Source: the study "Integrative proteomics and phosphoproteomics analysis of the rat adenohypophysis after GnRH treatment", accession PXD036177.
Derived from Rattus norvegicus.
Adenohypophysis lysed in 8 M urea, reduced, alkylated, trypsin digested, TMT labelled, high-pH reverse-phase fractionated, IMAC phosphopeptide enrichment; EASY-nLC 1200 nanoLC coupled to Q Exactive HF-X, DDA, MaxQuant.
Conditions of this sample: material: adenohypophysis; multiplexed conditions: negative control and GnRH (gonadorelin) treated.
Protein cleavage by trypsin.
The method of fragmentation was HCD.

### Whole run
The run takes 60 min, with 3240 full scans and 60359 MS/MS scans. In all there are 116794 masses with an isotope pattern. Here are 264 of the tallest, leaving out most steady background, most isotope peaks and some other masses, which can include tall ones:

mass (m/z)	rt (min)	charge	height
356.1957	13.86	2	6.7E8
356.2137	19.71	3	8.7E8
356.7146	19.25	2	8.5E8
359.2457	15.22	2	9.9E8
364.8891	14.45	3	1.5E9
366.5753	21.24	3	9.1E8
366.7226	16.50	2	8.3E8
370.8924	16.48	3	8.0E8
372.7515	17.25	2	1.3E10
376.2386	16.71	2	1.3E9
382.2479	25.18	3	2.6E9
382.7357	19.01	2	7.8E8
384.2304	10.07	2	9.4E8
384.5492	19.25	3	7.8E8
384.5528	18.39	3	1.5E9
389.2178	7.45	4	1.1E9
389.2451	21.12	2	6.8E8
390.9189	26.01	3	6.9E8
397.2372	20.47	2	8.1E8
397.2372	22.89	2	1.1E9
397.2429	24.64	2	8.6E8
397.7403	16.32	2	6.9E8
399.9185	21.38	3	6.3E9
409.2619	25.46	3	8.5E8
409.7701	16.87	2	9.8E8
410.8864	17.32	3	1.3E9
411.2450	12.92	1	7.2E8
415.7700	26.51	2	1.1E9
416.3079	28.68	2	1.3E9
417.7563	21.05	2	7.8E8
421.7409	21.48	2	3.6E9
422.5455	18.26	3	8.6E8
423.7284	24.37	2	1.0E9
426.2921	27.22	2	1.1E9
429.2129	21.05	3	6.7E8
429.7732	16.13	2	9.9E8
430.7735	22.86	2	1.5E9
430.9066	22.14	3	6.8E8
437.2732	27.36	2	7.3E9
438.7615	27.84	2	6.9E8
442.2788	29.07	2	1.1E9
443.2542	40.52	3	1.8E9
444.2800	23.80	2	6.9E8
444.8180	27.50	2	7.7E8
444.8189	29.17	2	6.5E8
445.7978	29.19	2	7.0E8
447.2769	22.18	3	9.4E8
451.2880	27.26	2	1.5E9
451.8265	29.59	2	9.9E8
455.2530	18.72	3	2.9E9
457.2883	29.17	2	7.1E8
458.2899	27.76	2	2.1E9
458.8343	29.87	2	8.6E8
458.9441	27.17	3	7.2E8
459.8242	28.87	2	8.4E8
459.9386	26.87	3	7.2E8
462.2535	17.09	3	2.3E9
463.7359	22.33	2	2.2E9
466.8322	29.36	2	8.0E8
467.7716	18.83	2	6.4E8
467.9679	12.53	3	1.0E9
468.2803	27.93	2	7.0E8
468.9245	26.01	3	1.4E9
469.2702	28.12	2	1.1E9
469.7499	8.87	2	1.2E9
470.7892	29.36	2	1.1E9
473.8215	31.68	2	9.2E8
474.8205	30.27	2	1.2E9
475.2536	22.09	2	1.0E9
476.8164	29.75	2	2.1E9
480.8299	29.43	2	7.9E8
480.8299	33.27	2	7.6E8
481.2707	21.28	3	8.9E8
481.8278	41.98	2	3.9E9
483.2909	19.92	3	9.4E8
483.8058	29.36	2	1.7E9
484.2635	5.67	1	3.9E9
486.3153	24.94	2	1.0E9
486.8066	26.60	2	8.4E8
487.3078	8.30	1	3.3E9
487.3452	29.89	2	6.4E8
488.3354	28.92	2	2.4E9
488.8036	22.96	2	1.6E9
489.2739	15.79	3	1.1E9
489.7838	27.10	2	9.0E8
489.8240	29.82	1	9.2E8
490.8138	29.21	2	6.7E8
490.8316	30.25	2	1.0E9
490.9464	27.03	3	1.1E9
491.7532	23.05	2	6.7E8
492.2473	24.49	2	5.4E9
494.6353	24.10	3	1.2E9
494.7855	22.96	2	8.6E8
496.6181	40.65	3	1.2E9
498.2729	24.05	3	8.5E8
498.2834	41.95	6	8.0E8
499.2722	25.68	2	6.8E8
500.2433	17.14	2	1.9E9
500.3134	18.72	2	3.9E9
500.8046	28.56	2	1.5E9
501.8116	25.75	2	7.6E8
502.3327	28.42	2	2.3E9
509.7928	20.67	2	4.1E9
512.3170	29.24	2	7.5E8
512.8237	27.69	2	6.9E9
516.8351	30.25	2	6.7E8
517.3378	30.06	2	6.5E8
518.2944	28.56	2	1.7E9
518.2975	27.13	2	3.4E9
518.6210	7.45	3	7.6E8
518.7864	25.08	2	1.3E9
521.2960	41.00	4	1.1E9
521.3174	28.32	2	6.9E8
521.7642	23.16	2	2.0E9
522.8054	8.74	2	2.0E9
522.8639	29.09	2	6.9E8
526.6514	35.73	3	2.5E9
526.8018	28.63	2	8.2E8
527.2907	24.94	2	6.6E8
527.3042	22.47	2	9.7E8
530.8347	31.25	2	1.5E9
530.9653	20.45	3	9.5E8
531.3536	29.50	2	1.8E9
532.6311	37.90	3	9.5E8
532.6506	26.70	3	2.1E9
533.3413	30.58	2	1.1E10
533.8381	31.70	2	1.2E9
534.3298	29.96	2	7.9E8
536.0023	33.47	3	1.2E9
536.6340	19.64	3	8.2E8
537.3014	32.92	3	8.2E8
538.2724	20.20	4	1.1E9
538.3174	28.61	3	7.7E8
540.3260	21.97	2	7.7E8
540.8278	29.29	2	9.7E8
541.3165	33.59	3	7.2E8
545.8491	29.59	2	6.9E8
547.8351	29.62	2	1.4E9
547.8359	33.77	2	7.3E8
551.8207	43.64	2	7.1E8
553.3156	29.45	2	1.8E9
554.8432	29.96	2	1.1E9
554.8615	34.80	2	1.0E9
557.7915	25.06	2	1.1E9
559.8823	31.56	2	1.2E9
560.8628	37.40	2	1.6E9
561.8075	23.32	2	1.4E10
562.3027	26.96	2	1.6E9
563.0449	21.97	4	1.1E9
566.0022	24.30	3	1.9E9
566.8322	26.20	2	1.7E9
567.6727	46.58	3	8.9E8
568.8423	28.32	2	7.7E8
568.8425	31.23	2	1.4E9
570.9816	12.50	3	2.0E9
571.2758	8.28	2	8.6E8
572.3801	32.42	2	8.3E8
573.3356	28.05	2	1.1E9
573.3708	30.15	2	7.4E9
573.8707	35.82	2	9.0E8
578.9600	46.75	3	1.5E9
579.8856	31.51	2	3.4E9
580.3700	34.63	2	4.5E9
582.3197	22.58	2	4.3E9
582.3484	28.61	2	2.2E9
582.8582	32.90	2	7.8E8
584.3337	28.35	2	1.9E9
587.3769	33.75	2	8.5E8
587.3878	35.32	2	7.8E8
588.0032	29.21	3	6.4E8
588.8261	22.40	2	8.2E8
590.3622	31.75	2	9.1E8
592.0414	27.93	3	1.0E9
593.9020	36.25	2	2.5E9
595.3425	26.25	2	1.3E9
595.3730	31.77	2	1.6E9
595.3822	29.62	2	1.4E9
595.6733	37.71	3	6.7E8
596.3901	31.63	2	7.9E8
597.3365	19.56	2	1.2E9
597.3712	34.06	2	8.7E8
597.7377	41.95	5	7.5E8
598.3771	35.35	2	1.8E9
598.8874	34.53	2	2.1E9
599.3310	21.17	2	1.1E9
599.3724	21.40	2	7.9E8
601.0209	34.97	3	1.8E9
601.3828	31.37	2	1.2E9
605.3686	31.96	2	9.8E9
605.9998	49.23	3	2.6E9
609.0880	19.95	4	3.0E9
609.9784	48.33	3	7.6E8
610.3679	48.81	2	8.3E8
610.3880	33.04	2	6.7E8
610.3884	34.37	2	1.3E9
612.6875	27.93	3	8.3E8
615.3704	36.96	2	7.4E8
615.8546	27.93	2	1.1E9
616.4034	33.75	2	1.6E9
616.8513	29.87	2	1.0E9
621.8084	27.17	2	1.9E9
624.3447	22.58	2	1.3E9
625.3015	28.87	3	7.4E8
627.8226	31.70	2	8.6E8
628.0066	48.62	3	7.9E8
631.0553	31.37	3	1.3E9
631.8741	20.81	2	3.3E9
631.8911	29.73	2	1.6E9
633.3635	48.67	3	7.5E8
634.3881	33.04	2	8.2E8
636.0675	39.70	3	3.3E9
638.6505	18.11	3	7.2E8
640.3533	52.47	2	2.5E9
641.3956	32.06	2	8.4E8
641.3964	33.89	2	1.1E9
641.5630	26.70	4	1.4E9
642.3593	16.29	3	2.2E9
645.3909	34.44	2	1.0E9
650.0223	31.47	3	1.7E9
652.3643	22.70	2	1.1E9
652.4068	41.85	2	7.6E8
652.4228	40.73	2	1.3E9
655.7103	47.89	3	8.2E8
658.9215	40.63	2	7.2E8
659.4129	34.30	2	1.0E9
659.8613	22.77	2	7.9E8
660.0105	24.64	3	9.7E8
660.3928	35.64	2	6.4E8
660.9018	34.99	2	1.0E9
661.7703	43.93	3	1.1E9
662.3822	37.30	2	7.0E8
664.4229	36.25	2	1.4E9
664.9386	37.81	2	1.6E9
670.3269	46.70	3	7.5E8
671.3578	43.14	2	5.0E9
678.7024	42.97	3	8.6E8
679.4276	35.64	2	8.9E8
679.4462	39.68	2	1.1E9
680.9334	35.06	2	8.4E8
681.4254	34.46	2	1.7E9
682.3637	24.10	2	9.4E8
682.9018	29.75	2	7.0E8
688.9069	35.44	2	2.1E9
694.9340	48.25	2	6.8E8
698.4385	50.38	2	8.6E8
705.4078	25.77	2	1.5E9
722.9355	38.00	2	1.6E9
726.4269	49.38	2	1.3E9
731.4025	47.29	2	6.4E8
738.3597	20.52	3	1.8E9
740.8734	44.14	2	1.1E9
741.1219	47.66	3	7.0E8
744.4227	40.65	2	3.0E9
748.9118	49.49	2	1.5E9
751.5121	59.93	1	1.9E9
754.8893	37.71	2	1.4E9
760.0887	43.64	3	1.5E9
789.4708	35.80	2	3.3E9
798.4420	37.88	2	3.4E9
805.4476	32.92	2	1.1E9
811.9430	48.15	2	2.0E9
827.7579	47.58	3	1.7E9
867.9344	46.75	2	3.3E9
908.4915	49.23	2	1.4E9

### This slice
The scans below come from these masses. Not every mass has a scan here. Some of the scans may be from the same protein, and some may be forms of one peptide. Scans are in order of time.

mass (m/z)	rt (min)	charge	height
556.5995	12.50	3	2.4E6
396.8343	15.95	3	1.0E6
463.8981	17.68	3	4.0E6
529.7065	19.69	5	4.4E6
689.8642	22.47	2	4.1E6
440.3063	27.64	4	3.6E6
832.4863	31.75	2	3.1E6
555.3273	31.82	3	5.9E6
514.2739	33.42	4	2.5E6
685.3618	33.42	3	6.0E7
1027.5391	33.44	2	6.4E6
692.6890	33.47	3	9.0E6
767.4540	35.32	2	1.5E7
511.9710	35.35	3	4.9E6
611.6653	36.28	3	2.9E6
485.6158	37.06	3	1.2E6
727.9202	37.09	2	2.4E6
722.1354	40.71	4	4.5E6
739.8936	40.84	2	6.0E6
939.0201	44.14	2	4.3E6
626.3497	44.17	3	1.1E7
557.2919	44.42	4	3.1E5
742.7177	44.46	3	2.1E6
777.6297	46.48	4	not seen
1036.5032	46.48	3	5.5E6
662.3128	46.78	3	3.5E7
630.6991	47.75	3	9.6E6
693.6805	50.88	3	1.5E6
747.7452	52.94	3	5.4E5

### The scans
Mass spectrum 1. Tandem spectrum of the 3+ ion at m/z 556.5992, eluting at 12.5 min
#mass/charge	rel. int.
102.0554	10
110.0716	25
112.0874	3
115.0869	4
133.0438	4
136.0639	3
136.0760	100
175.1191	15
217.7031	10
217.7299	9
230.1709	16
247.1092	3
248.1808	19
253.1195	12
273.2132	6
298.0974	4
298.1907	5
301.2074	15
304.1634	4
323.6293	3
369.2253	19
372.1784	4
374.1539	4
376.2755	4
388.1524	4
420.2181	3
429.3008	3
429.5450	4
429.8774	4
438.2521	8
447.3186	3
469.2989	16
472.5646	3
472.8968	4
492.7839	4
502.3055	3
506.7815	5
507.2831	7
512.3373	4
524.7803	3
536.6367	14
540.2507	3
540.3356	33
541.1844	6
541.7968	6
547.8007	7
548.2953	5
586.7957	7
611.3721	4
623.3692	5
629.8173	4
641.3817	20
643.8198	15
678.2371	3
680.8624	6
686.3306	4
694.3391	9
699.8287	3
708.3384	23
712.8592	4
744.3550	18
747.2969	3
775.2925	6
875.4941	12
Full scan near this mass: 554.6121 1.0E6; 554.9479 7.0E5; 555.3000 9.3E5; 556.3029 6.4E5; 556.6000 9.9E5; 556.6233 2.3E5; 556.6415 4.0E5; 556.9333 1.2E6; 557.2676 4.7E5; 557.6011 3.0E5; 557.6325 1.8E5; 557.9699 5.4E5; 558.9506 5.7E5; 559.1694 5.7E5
Assignments: y2 +YA = 253.12 | b1 +(+229.16)-A = 301.21 | b3 +PA = 469.30 | b4 +A = 540.34 | b5 +T = 641.38 | b7 +PH = 875.49 | b7(2+) = 438.25 | b8(2+) +H = 506.78 | b9(2+) +C(+57.02) = 586.80 | b10(2+) +N = 643.82 | b11(2+) +E = 708.34 | y6-H2O = 775.29 | b5-H2O = 623.37 | b11-NH3(2+) = 699.83 | a1 = 273.21 | a4 = 512.34 | internal HC(+57.02) = 298.10 | internal PHH = 372.18 | internal HC(+57.02)NE = 541.18 | immonium E = 102.06 | immonium H = 110.07 | immonium C(cam) = 133.04 | immonium Y = 136.08 | cleaved tag = 230.17
Candidates:
  (+229.16)-APAATPHHC(+57.02)NEYA | 99%

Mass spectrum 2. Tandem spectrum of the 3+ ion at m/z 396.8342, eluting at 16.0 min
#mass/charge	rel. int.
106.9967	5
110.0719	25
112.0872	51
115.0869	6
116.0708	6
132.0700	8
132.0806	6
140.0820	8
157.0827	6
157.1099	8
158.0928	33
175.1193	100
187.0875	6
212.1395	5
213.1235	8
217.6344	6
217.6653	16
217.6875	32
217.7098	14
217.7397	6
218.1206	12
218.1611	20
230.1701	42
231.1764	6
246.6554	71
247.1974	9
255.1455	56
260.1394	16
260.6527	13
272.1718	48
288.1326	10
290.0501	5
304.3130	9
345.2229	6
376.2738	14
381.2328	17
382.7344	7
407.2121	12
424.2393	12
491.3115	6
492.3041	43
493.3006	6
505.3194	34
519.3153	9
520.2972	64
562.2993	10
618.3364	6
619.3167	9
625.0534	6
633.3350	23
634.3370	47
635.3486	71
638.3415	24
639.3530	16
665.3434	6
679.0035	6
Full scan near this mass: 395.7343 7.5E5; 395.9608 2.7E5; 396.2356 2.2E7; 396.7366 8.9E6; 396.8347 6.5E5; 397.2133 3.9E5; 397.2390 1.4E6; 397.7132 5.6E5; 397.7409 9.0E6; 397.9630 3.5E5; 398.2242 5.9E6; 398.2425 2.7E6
Assignments: no assignments
Candidates: not identified

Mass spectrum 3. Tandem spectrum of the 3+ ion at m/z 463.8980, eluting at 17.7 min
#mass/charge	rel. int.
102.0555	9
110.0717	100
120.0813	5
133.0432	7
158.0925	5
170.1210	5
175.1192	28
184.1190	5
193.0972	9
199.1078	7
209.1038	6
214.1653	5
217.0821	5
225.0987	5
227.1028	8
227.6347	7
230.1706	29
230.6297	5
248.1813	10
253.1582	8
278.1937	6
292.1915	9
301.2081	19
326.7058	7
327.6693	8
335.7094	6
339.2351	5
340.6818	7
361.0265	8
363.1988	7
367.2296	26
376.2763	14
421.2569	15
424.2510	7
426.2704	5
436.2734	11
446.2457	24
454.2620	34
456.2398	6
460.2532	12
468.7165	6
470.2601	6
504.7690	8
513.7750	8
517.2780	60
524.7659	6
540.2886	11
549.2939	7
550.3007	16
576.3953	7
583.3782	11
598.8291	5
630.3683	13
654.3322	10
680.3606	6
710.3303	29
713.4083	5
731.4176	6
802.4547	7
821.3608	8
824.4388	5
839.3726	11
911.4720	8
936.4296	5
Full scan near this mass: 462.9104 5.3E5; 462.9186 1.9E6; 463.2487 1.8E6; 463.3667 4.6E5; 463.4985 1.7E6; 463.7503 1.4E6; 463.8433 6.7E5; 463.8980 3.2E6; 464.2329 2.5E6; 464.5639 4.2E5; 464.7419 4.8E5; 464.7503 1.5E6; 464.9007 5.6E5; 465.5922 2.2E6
Assignments: y1 +R = 175.12 | y3 +FV = 421.26 | y4 +E = 550.30 | y5 +C(+57.02) = 710.33 | y6 +E = 839.37 | y7 +P = 936.43 | y7(2+) = 468.72 | b1 +(+229.16)-H = 367.23 | b1(2+) = 184.12 | b2 +S = 454.26 | b2(2+) = 227.63 | b4 +PE = 680.36 | b4(2+) = 340.68 | y1-NH3 = 158.09 | y6-H2O = 821.36 | a1 = 339.24 | a2 = 426.27 | internal PE-CO = 199.11 | internal PE = 227.10 | immonium E = 102.06 | immonium H = 110.07 | immonium F = 120.08 | immonium C(cam) = 133.04 | cleaved tag = 230.17
Candidates:
  (+229.16)-HSPEC(+57.02)EFVR | 99%

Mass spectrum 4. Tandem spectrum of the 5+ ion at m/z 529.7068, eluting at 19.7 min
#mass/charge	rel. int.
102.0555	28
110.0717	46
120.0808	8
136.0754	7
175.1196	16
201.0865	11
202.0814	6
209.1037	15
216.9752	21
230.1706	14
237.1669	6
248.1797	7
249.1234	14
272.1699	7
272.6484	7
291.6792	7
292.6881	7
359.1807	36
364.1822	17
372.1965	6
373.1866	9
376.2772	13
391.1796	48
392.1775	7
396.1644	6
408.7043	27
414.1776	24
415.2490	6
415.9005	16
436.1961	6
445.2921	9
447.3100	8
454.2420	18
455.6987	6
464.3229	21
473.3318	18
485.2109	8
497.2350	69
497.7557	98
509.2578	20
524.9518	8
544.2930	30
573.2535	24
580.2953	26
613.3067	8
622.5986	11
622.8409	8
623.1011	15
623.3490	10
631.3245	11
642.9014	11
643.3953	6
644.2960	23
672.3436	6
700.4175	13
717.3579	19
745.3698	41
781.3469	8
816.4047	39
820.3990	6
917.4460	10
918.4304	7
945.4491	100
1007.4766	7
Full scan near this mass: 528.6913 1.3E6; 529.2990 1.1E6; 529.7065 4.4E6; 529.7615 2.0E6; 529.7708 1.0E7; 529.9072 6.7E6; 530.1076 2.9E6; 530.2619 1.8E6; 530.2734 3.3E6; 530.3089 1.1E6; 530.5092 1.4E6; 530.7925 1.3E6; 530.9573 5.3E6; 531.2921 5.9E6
Assignments: y1 +K(+229.16) = 376.28 | y2 +P = 473.33 | y2(2+) = 237.17 | y4(2+) +PK(+229.16) = 464.32 | y7(2+) +IDE = 642.90 | y8(2+) +D = 700.42 | b6(2+) = 623.35 | b6(3+) = 415.90 | b7(3+) +D = 454.24 | b7-NH3(2+) = 672.34 | immonium E = 102.06 | cleaved tag = 230.17
Candidates:
  (+229.16)-K(+229.16)EEREDDIDEPK(+229.16)PK(+229.16) | 90%

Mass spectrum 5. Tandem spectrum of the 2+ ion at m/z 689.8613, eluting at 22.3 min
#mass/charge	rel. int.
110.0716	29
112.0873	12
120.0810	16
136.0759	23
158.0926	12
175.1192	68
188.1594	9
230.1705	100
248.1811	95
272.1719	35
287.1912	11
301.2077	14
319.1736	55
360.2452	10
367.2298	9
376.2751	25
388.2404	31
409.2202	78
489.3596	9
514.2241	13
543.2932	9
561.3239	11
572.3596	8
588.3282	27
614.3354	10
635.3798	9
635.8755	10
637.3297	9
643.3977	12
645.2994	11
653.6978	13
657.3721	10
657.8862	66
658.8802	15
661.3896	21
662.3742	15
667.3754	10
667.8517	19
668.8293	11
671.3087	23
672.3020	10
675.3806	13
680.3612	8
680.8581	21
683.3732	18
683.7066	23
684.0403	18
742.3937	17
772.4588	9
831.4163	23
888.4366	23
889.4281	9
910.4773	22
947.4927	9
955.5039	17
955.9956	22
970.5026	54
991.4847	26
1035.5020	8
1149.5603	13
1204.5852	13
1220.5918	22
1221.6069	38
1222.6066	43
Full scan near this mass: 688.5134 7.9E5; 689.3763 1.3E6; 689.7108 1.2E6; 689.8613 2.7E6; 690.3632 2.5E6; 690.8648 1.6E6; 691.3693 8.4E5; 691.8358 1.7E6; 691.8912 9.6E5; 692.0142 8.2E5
Assignments: y1 +R = 175.12 | y3 +YA = 409.22 | y5 +ID = 637.33 | y5(2+) = 319.17 | y8 +PQ(+0.98)Q = 991.48 | b1 +(+229.16)-G = 287.19 | b2 +T = 388.24 | b4 +PQ(+0.98) = 614.34 | b5 +Q = 742.39 | b7 +ID = 970.50 | y1-NH3 = 158.09 | a2 = 360.25 | p-H2O(2+) = 680.86 | immonium R-NH3 = 112.09 | immonium Y = 136.08 | cleaved tag = 230.17
Candidates:
  (+229.16)-GTPQ(+0.98)QIDYAR | 90%
  (+229.16)-GTPQQ(+0.98)IDYAR | 5%

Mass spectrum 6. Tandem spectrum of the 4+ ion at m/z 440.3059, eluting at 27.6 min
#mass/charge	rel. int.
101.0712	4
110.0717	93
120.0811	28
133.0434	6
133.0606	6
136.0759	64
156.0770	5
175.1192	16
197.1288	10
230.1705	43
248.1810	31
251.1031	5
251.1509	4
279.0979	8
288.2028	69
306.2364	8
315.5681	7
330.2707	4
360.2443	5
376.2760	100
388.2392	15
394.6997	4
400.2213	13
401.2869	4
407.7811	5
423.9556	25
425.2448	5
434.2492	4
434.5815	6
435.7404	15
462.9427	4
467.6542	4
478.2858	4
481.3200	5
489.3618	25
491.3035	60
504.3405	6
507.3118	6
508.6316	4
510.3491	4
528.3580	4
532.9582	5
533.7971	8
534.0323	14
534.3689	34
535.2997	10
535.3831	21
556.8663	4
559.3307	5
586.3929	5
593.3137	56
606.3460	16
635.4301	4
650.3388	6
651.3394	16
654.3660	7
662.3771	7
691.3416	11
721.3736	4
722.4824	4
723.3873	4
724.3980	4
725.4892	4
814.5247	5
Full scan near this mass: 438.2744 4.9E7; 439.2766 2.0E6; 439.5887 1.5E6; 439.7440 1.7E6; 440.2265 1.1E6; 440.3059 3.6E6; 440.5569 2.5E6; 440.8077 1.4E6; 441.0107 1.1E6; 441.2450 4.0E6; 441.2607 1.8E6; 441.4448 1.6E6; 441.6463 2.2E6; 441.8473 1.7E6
Assignments: y1 +K(+229.16) = 376.28 | y2 +L = 489.36 | y5 +PLD = 814.52 | y6(2+) +K(+229.16) = 586.39 | b2(3+) +(+229.16)-K(+229.16)K(+229.16) = 315.57 | b5(2+) +PLD = 635.43 | b5(3+) = 423.96 | cleaved tag = 230.17
Candidates:
  (+229.16)-K(+229.16)K(+229.16)PLDLK(+229.16) | 70%
  (+229.16)-K(+229.16)K(+229.16)PIDLK(+229.16) | 20%

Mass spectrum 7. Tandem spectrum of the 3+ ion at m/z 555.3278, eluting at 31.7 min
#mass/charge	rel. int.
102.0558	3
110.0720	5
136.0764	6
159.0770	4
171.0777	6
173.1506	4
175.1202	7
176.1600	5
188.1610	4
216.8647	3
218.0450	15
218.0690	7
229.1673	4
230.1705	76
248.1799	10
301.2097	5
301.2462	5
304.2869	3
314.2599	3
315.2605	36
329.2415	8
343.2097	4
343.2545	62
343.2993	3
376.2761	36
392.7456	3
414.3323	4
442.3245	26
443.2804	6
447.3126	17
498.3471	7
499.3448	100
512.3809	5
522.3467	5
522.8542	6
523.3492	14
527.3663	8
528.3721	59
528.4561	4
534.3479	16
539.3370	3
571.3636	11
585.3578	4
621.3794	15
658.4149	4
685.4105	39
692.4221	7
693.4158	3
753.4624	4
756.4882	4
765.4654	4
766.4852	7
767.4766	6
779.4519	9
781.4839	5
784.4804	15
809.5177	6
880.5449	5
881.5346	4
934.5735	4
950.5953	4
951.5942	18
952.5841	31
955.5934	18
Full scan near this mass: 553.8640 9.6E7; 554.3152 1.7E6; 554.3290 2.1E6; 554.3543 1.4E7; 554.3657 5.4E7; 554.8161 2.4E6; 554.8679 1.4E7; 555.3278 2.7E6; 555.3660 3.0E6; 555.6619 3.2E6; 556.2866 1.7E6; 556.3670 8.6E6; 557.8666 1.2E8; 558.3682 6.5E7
Assignments: y1 +K(+229.16) = 376.28 | y2 +A = 447.31 | y3 +S = 534.35 | y4 +S = 621.38 | y5 +A = 692.42 | y6 +S = 779.45 | b1 +(+229.16)-V = 329.24 | b2 +I = 442.32 | b3 +E = 571.36 | b4 +N = 685.41 | b5 +V = 784.48 | a1 = 301.25 | a2 = 414.33 | a5 = 756.49 | immonium E = 102.06 | cleaved tag = 230.17
Candidates:
  (+229.16)-VIENVTSASSAK(+229.16) | 99%

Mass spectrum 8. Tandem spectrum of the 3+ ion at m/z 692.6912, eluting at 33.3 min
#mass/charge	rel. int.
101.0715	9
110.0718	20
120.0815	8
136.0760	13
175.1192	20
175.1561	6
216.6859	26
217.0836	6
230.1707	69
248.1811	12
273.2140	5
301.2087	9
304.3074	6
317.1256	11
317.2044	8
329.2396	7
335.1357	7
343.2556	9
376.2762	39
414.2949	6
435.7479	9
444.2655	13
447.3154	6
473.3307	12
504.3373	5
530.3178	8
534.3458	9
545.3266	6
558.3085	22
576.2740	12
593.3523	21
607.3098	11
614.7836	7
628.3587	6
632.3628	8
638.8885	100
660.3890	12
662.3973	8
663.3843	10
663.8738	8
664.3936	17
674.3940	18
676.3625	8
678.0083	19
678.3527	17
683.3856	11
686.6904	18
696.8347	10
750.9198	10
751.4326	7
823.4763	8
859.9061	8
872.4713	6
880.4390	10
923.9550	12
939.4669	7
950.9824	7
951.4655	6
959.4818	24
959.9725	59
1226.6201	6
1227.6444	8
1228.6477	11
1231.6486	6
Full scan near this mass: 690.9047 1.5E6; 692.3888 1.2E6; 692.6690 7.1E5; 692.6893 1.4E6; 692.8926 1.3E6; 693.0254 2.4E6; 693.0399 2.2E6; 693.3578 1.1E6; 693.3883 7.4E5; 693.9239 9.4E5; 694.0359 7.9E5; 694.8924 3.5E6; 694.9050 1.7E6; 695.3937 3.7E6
Assignments: y1 +K(+229.16) = 376.28 | y2 +A = 447.32 | y3 +S = 534.35 | y4 +Q = 662.40 | y11(2+) = 678.35 | y14(2+) +C(+57.02)ML = 880.44 | b1 +(+229.16)-S = 317.20 | p-H2O(3+) = 686.69 | immonium Q = 101.07 | cleaved tag = 230.17
Candidates:
  (+229.16)-SC(+57.02)MLTGTPESVQSAK(+229.16) and a sodium ion in place of a proton (+21.982 Da), position not fixed by the fragments | 40%

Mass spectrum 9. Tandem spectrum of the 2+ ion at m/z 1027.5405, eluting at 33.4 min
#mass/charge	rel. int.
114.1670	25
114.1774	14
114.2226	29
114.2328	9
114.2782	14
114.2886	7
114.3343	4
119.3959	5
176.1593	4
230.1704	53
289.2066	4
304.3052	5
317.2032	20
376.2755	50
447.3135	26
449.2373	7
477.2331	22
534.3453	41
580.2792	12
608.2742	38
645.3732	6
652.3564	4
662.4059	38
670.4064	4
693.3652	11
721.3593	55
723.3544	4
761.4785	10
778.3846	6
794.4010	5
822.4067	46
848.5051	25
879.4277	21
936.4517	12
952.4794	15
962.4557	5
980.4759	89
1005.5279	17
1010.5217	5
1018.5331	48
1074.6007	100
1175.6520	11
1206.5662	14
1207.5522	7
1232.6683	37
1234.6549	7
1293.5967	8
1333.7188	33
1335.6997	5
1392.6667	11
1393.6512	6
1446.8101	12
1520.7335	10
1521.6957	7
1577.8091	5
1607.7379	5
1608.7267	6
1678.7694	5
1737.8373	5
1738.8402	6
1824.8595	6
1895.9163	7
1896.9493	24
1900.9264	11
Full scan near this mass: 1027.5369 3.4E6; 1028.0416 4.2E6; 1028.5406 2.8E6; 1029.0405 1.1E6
Assignments: y1 +K(+229.16) = 376.28 | y2 +A = 447.31 | y3 +S = 534.35 | y4 +Q = 662.41 | y5 +V = 761.48 | y6 +S = 848.51 | y8 +PE = 1074.60 | y9 +T = 1175.65 | y10 +G = 1232.67 | y11 +T = 1333.72 | y12 +L = 1446.81 | b1 +(+229.16)-S = 317.20 | b2 +C(+57.02) = 477.23 | b3 +M = 608.27 | b4 +L = 721.36 | b5 +T = 822.41 | b6 +G = 879.43 | b7 +T = 980.48 | b9 +PE = 1206.57 | b10 +S = 1293.60 | b11 +V = 1392.67 | b12 +Q = 1520.73 | y4-NH3 = 645.37 | b7-H2O = 962.46 | a1 = 289.21 | a2 = 449.24 | a3 = 580.28 | a4 = 693.37 | a7 = 952.48 | p-H2O(2+) = 1018.53 | cleaved tag = 230.17
Candidates:
  (+229.16)-SC(+57.02)MLTGTPESVQSAK(+229.16) | 99%

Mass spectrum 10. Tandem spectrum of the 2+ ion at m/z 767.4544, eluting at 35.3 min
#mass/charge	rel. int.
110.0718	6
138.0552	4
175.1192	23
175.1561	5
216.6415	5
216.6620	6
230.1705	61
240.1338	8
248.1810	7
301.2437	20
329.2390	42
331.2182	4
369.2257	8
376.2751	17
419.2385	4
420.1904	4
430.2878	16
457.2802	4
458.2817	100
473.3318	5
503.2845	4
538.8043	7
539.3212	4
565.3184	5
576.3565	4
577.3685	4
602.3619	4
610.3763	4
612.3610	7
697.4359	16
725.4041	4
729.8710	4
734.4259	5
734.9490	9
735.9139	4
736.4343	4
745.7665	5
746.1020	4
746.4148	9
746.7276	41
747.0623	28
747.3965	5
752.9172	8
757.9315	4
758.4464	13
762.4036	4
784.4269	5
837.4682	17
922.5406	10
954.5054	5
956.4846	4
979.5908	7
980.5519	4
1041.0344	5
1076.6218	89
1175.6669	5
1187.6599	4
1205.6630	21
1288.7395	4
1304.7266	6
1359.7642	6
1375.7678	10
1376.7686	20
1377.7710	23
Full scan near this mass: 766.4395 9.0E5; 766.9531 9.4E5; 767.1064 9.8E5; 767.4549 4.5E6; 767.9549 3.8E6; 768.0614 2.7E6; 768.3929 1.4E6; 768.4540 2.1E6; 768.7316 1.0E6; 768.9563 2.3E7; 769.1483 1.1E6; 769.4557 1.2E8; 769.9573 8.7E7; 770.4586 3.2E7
Assignments: y1 +R = 175.12 | y7 = 697.44 | y10 +PGA = 922.54 | y12 +PG = 1076.62 | y13 +E = 1205.66 | b1 +(+229.16)-V = 329.24 | b2 +E = 458.28 | b4 +PG = 612.36 | b7 +PGA = 837.47 | b11 = 1175.67 | b12 +L = 1288.74 | y13-H2O = 1187.66 | a1 = 301.24 | a2 = 430.29 | p-H2O(2+) = 758.45 | internal APA = 240.13 | cleaved tag = 230.17
Candidates:
  (+229.16)-VEPGPGAPAAVLAR | 99%

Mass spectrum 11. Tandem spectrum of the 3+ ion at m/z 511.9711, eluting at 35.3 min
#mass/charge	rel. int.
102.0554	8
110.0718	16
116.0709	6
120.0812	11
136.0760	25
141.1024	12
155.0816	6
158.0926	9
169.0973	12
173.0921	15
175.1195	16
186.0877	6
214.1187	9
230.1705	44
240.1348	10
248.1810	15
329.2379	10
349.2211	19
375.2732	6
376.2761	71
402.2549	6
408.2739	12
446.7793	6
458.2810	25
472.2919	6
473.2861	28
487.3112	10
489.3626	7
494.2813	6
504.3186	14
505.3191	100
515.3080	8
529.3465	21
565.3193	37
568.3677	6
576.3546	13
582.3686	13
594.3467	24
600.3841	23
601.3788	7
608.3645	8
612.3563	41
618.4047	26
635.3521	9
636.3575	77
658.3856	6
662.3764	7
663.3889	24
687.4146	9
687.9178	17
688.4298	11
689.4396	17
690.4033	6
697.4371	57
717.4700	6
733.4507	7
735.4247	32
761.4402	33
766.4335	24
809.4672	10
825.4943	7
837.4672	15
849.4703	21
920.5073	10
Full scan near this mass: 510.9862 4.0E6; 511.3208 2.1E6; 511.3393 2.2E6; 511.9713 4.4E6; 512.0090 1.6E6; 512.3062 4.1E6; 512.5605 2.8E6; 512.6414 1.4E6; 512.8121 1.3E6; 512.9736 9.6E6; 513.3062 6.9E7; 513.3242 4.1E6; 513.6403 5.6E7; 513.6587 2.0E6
Same neutral mass as scan 10, in a different charge state and at about the same time. Recurring here: that scan's b1, b2, b4, b7, y1 and y7.
Assignments: y1 +R = 175.12 | y5 = 529.35 | y6 +A = 600.38 | y7 +P = 697.44 | y7(2+) = 349.22 | y9 +GA = 825.49 | b1 +(+229.16)-V = 329.24 | b2 +E = 458.28 | b4 +PG = 612.36 | b6 +PG = 766.43 | b7 +A = 837.47 | y1-NH3 = 158.09 | b4-H2O = 594.35 | internal APA = 240.13 | immonium E = 102.06 | cleaved tag = 230.17
Candidates:
  (+229.16)-VEPGPGAPAAVLAR | 99%

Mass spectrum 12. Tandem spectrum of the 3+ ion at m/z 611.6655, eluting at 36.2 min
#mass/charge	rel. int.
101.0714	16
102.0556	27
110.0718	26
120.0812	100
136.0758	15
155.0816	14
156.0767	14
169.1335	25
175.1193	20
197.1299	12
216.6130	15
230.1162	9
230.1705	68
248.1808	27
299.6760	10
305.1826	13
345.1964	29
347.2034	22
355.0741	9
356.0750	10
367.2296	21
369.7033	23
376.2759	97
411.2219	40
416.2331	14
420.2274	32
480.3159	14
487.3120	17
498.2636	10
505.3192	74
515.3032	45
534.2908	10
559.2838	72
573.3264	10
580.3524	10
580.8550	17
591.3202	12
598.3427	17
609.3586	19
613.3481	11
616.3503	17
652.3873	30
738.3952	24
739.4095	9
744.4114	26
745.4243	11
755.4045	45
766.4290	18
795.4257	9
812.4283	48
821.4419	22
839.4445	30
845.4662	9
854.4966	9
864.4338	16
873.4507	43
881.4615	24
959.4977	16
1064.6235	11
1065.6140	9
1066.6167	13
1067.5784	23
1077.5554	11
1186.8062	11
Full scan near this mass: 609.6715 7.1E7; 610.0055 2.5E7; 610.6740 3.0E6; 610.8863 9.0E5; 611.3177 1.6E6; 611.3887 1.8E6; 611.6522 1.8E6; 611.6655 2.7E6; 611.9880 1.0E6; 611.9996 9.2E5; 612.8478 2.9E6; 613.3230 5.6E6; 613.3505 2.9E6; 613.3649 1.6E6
Assignments: y1 +K(+229.16) = 376.28 | y2 +E = 505.32 | y3 +F = 652.39 | y4 +N = 766.43 | y5 +D = 881.46 | b1 +(+229.16)-H = 367.23 | b2 +L = 480.32 | b3 +E = 609.36 | b3(2+) = 305.18 | b4 +E = 738.40 | b4(2+) = 369.70 | b5 +T = 839.44 | b5(2+) = 420.23 | b7(2+) +ID = 534.29 | y2-H2O = 487.31 | y5-NH3 = 864.43 | b5-H2O = 821.44 | b5-H2O(2+) = 411.22 | immonium E = 102.06 | immonium H = 110.07 | immonium F = 120.08 | cleaved tag = 230.17
Candidates:
  (+229.16)-HLEETIDNFEK(+229.16) | 99%

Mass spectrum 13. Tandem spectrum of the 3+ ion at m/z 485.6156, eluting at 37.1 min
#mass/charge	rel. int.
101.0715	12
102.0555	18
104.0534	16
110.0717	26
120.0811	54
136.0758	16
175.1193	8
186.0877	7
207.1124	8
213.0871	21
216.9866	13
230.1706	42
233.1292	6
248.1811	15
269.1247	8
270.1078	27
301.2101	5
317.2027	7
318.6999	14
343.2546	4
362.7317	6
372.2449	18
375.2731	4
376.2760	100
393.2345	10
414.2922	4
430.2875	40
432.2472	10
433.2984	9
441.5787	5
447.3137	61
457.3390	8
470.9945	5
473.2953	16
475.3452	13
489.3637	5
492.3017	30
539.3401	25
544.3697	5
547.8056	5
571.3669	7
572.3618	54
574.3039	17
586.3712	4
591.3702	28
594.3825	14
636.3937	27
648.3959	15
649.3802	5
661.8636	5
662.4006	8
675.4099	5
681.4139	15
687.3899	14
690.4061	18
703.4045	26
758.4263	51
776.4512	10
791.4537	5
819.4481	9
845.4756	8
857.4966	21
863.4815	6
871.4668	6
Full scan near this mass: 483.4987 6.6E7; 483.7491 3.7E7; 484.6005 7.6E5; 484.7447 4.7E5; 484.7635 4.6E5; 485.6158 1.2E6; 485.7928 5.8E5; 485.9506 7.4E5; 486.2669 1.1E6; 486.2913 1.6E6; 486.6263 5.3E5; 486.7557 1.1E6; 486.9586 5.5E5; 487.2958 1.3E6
Assignments: y1 +K(+229.16) = 376.28 | y2 +Y = 539.34 | y3 +P = 636.39 | y3(2+) = 318.70 | b1 +(+229.16)-S = 317.20 | b2 +L = 430.29 | b4 +PY = 690.41 | b5 +E = 819.45 | a5 = 791.45 | immonium E = 102.06 | immonium Y = 136.08 | cleaved tag = 230.17
Candidates:
  (+229.16)-SLPYEPYK(+229.16) | 98%
Probably co-isolated: (+229.16)-YVVGQSFAK(+229.16) (3+, m/z 486.29): y2 = 447.31 | b2 = 492.30 | b3 = 591.37 | y3 = 594.38 | b4 = 648.40 | y4 = 681.41 | b5 = 776.45 | b6 = 863.48

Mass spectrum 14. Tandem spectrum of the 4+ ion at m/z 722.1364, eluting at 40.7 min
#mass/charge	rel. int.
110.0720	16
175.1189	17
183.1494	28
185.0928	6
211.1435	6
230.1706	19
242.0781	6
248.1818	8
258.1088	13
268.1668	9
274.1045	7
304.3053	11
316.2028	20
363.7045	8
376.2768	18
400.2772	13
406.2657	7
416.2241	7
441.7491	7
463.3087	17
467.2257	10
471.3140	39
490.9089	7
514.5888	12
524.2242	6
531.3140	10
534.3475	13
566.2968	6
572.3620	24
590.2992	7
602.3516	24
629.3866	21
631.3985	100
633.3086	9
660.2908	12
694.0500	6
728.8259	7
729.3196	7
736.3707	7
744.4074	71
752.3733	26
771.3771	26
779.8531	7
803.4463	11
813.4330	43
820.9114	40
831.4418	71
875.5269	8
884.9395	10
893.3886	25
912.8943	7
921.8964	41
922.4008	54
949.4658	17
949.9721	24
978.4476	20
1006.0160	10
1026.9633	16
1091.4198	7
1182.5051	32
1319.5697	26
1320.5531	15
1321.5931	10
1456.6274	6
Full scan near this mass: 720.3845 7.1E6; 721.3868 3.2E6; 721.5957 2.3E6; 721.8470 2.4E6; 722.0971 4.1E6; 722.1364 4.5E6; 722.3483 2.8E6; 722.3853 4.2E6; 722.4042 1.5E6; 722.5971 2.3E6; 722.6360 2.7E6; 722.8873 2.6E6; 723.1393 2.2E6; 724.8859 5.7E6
Assignments: y1 +K(+229.16) = 376.28 | y2 +S = 463.31 | y3 +A = 534.35 | y4 +P = 631.40 | y4(2+) = 316.20 | y6 +MI = 875.53 | b13(3+) = 490.91 | b14(2+) +A = 771.38 | b14(3+) = 514.59 | b15(2+) +V = 820.91 | b16(2+) +Q = 884.94 | b16(3+) = 590.30 | b17(2+) +E = 949.47 | b17(3+) = 633.31 | b18(2+) +I = 1006.02 | b20(3+) +MI = 752.37 | immonium H = 110.07 | cleaved tag = 230.17 | b17(2+) M+1 = 949.97
Candidates:
  (+229.16)-PAPGFHHGDGPGNAVQEIMIPASK(+229.16) | 90%

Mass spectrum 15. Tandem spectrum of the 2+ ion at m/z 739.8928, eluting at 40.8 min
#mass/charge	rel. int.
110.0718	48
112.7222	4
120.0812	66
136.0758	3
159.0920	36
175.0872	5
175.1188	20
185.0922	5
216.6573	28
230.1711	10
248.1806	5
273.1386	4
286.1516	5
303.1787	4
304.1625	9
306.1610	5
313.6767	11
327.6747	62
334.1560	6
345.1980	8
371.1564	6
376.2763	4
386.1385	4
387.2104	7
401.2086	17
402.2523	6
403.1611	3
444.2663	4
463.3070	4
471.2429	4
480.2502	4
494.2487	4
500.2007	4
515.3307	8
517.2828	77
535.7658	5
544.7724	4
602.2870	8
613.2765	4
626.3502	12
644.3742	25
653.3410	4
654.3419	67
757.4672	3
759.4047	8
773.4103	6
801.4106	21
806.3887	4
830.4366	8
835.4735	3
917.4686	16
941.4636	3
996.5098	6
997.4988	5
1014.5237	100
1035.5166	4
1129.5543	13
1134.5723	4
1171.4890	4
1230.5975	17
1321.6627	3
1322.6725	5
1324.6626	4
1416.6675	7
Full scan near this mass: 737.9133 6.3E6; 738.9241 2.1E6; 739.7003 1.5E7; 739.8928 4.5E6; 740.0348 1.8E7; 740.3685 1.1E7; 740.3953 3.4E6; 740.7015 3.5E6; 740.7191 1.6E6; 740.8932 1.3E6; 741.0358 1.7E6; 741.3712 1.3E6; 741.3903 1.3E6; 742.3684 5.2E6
Assignments: y1 +R = 175.12 | y2 +E = 304.16 | y9 = 1035.52 | b1 +(+229.16)-D = 345.20 | b2 +V = 444.27 | b5 +TVL = 757.47 | y2-H2O = 286.15 | cleaved tag = 230.17
Candidates:
  (+229.16)-DVTVLSMAEER | 90%
Probably co-isolated: (+229.16)-TADHFWTDPSADELVQR (3+, m/z 739.70): y2 = 303.18 | b2 = 402.25 | y4 = 515.33 | b3 = 517.28 | y5 = 644.37 | b4 = 654.34 | y6 = 759.40 | b5 = 801.41 | y7 = 830.44 | y8 = 917.47 | y9 = 1014.52 | y10 = 1129.55 | y11 = 1230.60

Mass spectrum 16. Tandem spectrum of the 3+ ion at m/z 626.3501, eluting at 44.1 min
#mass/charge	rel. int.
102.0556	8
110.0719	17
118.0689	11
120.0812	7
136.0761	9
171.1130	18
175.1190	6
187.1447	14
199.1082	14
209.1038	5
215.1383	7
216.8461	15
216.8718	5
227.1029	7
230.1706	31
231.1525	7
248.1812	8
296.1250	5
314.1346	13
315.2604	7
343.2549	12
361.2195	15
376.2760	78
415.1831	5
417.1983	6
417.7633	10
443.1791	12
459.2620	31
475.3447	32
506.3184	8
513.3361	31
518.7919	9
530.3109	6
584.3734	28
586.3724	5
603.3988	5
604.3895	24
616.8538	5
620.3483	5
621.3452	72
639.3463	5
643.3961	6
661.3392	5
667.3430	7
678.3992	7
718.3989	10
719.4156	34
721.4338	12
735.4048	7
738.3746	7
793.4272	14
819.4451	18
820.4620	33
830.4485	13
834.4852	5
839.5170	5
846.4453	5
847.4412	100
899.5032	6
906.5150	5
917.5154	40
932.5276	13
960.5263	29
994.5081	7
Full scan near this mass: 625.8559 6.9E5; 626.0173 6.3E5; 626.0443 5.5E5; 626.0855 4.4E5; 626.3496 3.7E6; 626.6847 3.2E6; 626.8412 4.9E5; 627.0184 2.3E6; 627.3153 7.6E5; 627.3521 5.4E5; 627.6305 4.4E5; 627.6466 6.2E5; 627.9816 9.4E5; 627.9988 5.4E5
Assignments: y1 +K(+229.16) = 376.28 | y2 +V = 475.34 | y3 +E = 604.39 | y4 +D = 719.42 | y5 +T = 820.46 | y6 +P = 917.52 | y6(2+) = 459.26 | b1 +(+229.16)-I = 343.25 | b2 +Y = 506.32 | b3 +D = 621.35 | b4 +P = 718.40 | b5 +E = 847.44 | b6 +I = 960.53 | y3-H2O = 586.37 | y6-H2O = 899.50 | a1 = 315.26 | a5 = 819.45 | a6 = 932.53 | p-H2O(3+) = 620.35 | internal PT-CO = 171.11 | internal PT = 199.11 | internal PE = 227.10 | internal PTD-H2O = 296.13 | internal PTD = 314.13 | internal PTDE = 443.18 | immonium E = 102.06 | immonium Y = 136.08 | cleaved tag = 230.17
Candidates:
  (+229.16)-IYDPEIPTDEVK(+229.16) | 99%

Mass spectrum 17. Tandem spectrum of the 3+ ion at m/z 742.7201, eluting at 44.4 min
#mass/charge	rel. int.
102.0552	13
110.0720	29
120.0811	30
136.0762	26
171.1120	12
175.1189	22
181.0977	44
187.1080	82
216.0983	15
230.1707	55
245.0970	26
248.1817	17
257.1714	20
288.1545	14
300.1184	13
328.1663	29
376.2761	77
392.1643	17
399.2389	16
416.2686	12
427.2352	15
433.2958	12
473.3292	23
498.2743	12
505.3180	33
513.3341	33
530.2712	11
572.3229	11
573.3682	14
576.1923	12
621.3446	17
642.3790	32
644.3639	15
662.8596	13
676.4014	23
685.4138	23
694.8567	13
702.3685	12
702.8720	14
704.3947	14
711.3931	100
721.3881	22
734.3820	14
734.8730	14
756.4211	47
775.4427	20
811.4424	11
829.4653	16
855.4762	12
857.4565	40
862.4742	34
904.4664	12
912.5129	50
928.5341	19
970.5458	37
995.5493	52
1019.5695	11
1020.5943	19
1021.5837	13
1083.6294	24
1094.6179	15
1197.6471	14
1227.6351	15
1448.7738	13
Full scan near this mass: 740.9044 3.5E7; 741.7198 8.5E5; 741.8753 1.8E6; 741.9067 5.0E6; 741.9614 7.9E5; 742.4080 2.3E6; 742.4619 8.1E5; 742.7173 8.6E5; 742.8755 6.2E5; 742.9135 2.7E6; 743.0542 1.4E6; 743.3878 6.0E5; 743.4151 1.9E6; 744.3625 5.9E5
Assignments: y1 +K(+229.16) = 376.28 | y2 +H = 513.33 | y2(2+) = 257.17 | y3 +Y = 676.40 | b3 +(+229.16)-VML = 573.37 | b5 +MA = 775.44 | b6 +S = 862.47 | p-CH4SO(3+) = 721.39 | immonium E = 102.06 | immonium H = 110.07 | immonium Y = 136.08 | cleaved tag = 230.17
Candidates:
  (+229.16)-VMLMASPSM(+15.99)EDLYHK(+229.16) | 99%

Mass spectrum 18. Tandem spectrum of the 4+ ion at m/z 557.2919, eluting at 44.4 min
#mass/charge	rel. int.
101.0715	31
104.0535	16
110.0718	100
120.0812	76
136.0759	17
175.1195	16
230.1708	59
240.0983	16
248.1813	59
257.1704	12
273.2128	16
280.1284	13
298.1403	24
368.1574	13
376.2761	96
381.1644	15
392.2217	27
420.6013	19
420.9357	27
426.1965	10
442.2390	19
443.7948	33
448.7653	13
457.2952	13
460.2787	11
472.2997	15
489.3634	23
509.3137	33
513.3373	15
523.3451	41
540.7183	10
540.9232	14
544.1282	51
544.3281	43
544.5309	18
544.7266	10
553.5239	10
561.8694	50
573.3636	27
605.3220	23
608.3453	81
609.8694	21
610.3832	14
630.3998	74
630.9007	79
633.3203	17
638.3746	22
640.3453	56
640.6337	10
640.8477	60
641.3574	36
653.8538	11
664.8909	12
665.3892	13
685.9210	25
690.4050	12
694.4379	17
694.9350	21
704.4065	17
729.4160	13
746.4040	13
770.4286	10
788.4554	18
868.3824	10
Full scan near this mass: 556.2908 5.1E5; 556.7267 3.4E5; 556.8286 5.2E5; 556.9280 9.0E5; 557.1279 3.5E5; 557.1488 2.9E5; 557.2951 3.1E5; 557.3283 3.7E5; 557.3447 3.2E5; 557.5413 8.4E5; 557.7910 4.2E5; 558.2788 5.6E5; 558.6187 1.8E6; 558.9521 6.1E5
The same neutral mass as scan 17, at another charge and at about the same time. Recurring here: that scan's b3, y1, y2 and y2(2+).
Assignments: y1 +K(+229.16) = 376.28 | y2 +H = 513.34 | y2(2+) = 257.17 | b2 +(+229.16)-VM = 460.28 | b3 +L = 573.36 | b4 +M = 704.41 | immonium M = 104.05 | immonium H = 110.07 | immonium Y = 136.08 | cleaved tag = 230.17
Candidates:
  (+229.16)-VMLMASPSM(+15.99)EDLYHK(+229.16) | 85%
  (+229.16)-VMLM(+15.99)ASPSMEDLYHK(+229.16) | 5%

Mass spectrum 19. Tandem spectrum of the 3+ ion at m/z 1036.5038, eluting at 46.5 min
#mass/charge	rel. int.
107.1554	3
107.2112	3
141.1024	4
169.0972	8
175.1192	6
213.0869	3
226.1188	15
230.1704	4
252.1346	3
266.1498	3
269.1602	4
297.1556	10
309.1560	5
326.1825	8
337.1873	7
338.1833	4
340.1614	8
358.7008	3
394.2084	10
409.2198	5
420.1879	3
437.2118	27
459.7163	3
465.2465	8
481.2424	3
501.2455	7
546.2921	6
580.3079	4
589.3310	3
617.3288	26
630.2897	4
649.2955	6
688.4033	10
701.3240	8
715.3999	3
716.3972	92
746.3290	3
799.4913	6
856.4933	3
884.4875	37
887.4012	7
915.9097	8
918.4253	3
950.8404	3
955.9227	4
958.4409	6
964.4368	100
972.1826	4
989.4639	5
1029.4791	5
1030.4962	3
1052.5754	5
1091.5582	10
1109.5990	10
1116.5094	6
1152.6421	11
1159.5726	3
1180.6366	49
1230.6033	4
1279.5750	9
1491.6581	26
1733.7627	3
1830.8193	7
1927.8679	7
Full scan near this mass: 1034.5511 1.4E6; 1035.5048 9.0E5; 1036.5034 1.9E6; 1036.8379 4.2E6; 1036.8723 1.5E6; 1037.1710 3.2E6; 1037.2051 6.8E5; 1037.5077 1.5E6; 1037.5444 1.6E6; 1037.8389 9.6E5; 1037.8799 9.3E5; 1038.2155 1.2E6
Assignments: y1 +R = 175.12 | y2 +Y = 338.18 | y3 +Y = 501.25 | y4 +E = 630.29 | y5 +A = 701.32 | y6 +W = 887.40 | y7 +A = 958.44 | y8 +A = 1029.48 | y9 +S = 1116.51 | y10 +Y = 1279.58 | y12 +PD = 1491.66 | y12(2+) = 746.33 | y15 +GGQ = 1733.76 | y16 +P = 1830.82 | y16(2+) = 915.91 | y17 +P = 1927.87 | y17(2+) = 964.44 | b3 +(+229.16)-MGQ = 546.29 | b4 +A = 617.33 | b5 +V = 716.40 | b7 +PA = 884.49 | b9 +PA = 1052.58 | b10 +G = 1109.60 | b11 +A = 1180.64 | y17-NH3(2+) = 955.92 | a4 = 589.33 | a5 = 688.40 | a7 = 856.49 | a11 = 1152.64 | p-H2O(3+) = 1030.50 | internal PA-CO = 141.10 | internal PA = 169.10 | internal PD = 213.09 | internal QP = 226.12 | internal PPG = 252.13 | internal PAP = 266.15 | internal APAG = 297.16 | internal PPGG = 309.16 | internal PAPA = 337.19 | internal PGGQ = 340.16 | internal PAPAG = 394.21 | internal PPGGQ = 437.21 | internal PAPAGA = 465.25 | cleaved tag = 230.17
Candidates:
  (+229.16)-MGQAVPAPAGAPPGGQPDYSAAWAEYYR | 99%

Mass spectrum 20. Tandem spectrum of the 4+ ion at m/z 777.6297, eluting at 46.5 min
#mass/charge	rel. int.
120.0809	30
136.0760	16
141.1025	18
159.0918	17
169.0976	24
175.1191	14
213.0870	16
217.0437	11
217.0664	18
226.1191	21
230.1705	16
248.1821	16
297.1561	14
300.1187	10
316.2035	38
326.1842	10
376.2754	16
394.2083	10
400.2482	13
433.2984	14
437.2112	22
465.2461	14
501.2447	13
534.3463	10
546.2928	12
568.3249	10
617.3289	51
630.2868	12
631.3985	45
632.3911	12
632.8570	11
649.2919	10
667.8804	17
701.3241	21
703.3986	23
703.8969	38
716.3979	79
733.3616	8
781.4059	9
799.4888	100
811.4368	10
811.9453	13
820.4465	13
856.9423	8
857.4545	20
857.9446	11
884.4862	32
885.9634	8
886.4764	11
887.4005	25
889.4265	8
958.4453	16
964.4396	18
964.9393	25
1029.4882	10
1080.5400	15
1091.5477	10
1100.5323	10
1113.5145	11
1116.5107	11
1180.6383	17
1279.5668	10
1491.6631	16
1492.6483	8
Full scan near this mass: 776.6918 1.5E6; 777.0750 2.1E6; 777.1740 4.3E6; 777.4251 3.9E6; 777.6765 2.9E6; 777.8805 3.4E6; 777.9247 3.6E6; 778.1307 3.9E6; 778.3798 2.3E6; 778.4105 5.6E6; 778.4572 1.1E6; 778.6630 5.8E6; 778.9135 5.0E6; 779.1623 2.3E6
The same neutral mass as scan 19, in a different charge state and at about the same time. Recurring here: scan 19's y5, y6, y7, y8, y9, y10, y12 and y17(2+).
Assignments: y1 +R = 175.12 | y3 +YY = 501.24 | y4 +E = 630.29 | y5 +A = 701.32 | y6 +W = 887.40 | y7 +A = 958.45 | y8 +A = 1029.49 | y9 +S = 1116.51 | y10 +Y = 1279.57 | y12 +PD = 1491.66 | y17(2+) = 964.44 | b3 +(+229.16)-MGQ = 546.29 | b4 +A = 617.33 | b5 +V = 716.40 | b7 +PA = 884.49 | b11 = 1180.64 | internal PAG = 226.12 | internal APAG = 297.16 | internal PAPAG = 394.21 | internal PAPAGA = 465.25 | immonium Y = 136.08 | immonium W = 159.09 | cleaved tag = 230.17 | y17(2+) M+1 = 964.94
Candidates:
  (+229.16)-MGQAVPAPAGAPPGGQPDYSAAWAEYYR | 99%

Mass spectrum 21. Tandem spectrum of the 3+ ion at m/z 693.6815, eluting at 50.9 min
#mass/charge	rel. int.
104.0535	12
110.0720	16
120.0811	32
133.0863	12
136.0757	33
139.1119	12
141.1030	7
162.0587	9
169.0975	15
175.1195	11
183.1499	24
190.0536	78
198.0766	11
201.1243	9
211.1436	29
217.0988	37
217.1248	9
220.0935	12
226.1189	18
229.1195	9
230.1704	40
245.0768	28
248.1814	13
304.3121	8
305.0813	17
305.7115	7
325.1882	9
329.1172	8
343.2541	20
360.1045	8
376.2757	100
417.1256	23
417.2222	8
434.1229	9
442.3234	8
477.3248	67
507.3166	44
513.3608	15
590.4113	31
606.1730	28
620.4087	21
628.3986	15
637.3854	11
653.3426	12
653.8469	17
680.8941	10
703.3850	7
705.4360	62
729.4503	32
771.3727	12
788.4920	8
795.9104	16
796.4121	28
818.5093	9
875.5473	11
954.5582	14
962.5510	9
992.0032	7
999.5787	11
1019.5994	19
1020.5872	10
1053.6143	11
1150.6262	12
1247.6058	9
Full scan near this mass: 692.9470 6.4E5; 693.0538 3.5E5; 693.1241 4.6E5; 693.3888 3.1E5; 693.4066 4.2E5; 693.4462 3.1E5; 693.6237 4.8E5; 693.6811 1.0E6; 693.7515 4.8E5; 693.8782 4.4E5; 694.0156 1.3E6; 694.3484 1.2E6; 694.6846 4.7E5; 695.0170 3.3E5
Assignments: y1 +K(+229.16) = 376.28 | y2 +T = 477.32 | y3 +L = 590.41 | y4 +D = 705.44 | y5 +I = 818.51 | y6 +G = 875.55 | y8 +GS = 1019.60 | y9 +M = 1150.63 | y11(2+) +PL = 680.89 | b1 +(+42.01)-M(+15.99) = 190.05 | b2 +D = 305.08 | b3 +E = 434.12 | b5 +DG = 606.17 | a1 = 162.06 | internal DED = 360.10 | internal DEDG = 417.13 | immonium M = 104.05 | cleaved tag = 230.17
Candidates:
  (+42.01)-M(+15.99)DEDGLPLMGSGIDLTK(+229.16) | 99%

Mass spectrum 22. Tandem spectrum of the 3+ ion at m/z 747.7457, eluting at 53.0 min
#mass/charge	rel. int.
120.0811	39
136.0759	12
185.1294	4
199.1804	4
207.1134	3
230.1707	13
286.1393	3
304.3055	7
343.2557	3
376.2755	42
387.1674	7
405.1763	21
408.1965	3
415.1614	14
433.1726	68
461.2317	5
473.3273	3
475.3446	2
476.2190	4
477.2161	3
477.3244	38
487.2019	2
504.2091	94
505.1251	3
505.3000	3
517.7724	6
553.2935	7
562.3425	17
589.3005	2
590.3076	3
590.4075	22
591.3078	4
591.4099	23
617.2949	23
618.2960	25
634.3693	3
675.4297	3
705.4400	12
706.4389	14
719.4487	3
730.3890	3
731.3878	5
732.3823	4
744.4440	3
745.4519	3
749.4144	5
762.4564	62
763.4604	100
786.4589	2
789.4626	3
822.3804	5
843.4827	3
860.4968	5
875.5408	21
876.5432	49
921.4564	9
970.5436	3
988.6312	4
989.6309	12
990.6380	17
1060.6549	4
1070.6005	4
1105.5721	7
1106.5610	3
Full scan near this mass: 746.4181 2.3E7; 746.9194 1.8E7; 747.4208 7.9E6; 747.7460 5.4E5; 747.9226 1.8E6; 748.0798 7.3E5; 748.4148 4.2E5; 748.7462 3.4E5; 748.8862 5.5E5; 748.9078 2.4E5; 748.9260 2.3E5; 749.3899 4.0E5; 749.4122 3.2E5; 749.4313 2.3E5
Assignments: y1 +K(+229.16) = 376.28 | y3 +GQ(+0.98) = 562.34 | y4 +I = 675.43 | y5 +N = 789.46 | y6 +A = 860.50 | b5 = 822.38 | b6 +V = 921.46 | b8 +IA = 1105.57 | y6-NH3 = 843.48 | immonium Y = 136.08 | cleaved tag = 230.17
Candidates:
  (+229.16)-EQGYDVIAYLANIGQ(+0.98)K(+229.16) | 90%

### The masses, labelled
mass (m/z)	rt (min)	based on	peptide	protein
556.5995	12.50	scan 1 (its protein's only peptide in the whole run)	(+229.16)-APAATPHHC(+57.02)NEYA	Rexo4 (rests on one peptide)
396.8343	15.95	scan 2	no label	-
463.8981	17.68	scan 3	(+229.16)-HSPEC(+57.02)EFVR	Ass1
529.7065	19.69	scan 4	(+229.16)-K(+229.16)EEREDDIDEPK(+229.16)PK(+229.16)	Ccar1
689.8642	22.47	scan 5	(+229.16)-GTPQ(+0.98)QIDYAR (site uncertain)	Fubp1
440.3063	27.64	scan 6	(+229.16)-K(+229.16)K(+229.16)PLDLK(+229.16) (I or L uncertain)	Zfp638
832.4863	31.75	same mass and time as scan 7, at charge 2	(+229.16)-VIENVTSASSAK(+229.16)	Zfp638
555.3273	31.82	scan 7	(+229.16)-VIENVTSASSAK(+229.16)	Zfp638
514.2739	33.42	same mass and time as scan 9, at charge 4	(+229.16)-SC(+57.02)MLTGTPESVQSAK(+229.16)	Fubp1
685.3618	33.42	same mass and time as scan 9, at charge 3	(+229.16)-SC(+57.02)MLTGTPESVQSAK(+229.16)	Fubp1
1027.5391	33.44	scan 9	(+229.16)-SC(+57.02)MLTGTPESVQSAK(+229.16)	Fubp1
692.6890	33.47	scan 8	(+229.16)-SC(+57.02)MLTGTPESVQSAK(+229.16), carrying a sodium ion in place of a proton (+21.982 Da) at an undetermined site (only a guess)	Fubp1, if the peptide is right
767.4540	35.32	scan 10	(+229.16)-VEPGPGAPAAVLAR	Map7d1
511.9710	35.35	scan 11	(+229.16)-VEPGPGAPAAVLAR	Map7d1
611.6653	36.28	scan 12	(+229.16)-HLEETIDNFEK(+229.16)	Cibar1
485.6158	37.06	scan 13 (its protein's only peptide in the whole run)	(+229.16)-SLPYEPYK(+229.16)	Macir (rests on one peptide)
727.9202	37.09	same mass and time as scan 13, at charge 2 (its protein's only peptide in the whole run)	(+229.16)-SLPYEPYK(+229.16)	Macir (rests on one peptide)
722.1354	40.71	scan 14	(+229.16)-PAPGFHHGDGPGNAVQEIMIPASK(+229.16)	Fubp1
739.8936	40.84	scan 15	(+229.16)-DVTVLSMAEER	Zfp638
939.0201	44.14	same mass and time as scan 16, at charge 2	(+229.16)-IYDPEIPTDEVK(+229.16)	Zfp638
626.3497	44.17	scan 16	(+229.16)-IYDPEIPTDEVK(+229.16)	Zfp638
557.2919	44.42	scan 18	(+229.16)-VMLMASPSM(+15.99)EDLYHK(+229.16) (site uncertain)	Ccar1
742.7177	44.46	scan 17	(+229.16)-VMLMASPSM(+15.99)EDLYHK(+229.16)	Ccar1
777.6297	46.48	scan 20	(+229.16)-MGQAVPAPAGAPPGGQPDYSAAWAEYYR	Fubp1
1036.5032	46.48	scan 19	(+229.16)-MGQAVPAPAGAPPGGQPDYSAAWAEYYR	Fubp1
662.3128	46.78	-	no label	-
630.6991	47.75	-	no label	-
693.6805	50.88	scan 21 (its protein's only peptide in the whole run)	(+42.01)-M(+15.99)DEDGLPLMGSGIDLTK(+229.16)	Washc3 (rests on one peptide)
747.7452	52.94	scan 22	(+229.16)-EQGYDVIAYLANIGQ(+0.98)K(+229.16)	Ass1

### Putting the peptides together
- Scans 3 and 22: 2 peptides of Argininosuccinate synthase (Ass1, P09034). These scans cover residues 26-41 and 327-335 of its 412 residues.
- Scans 4, 17 and 18: 2 peptides of Cell division cycle and apoptosis regulator protein 1 (Ccar1, D4A2P1). These scans cover residues 446-460 and 812-825 of its 1157 residues.
- Scans 5, 9, 14, 19 and 20: 4 peptides of Far upstream element-binding protein 1 (Fubp1, Q32PX7). These scans cover residues 142-156, 168-191, 426-435 and 588-615 of its 639 residues. Scan 8 may belong here too.
- Scans 6, 7, 15 and 16: 4 peptides of Zinc finger protein 638 (Zfp638, A0ABK0LYF2). These scans cover residues 324-335, 857-863, 878-889 and 1747-1757 of its 2017 residues.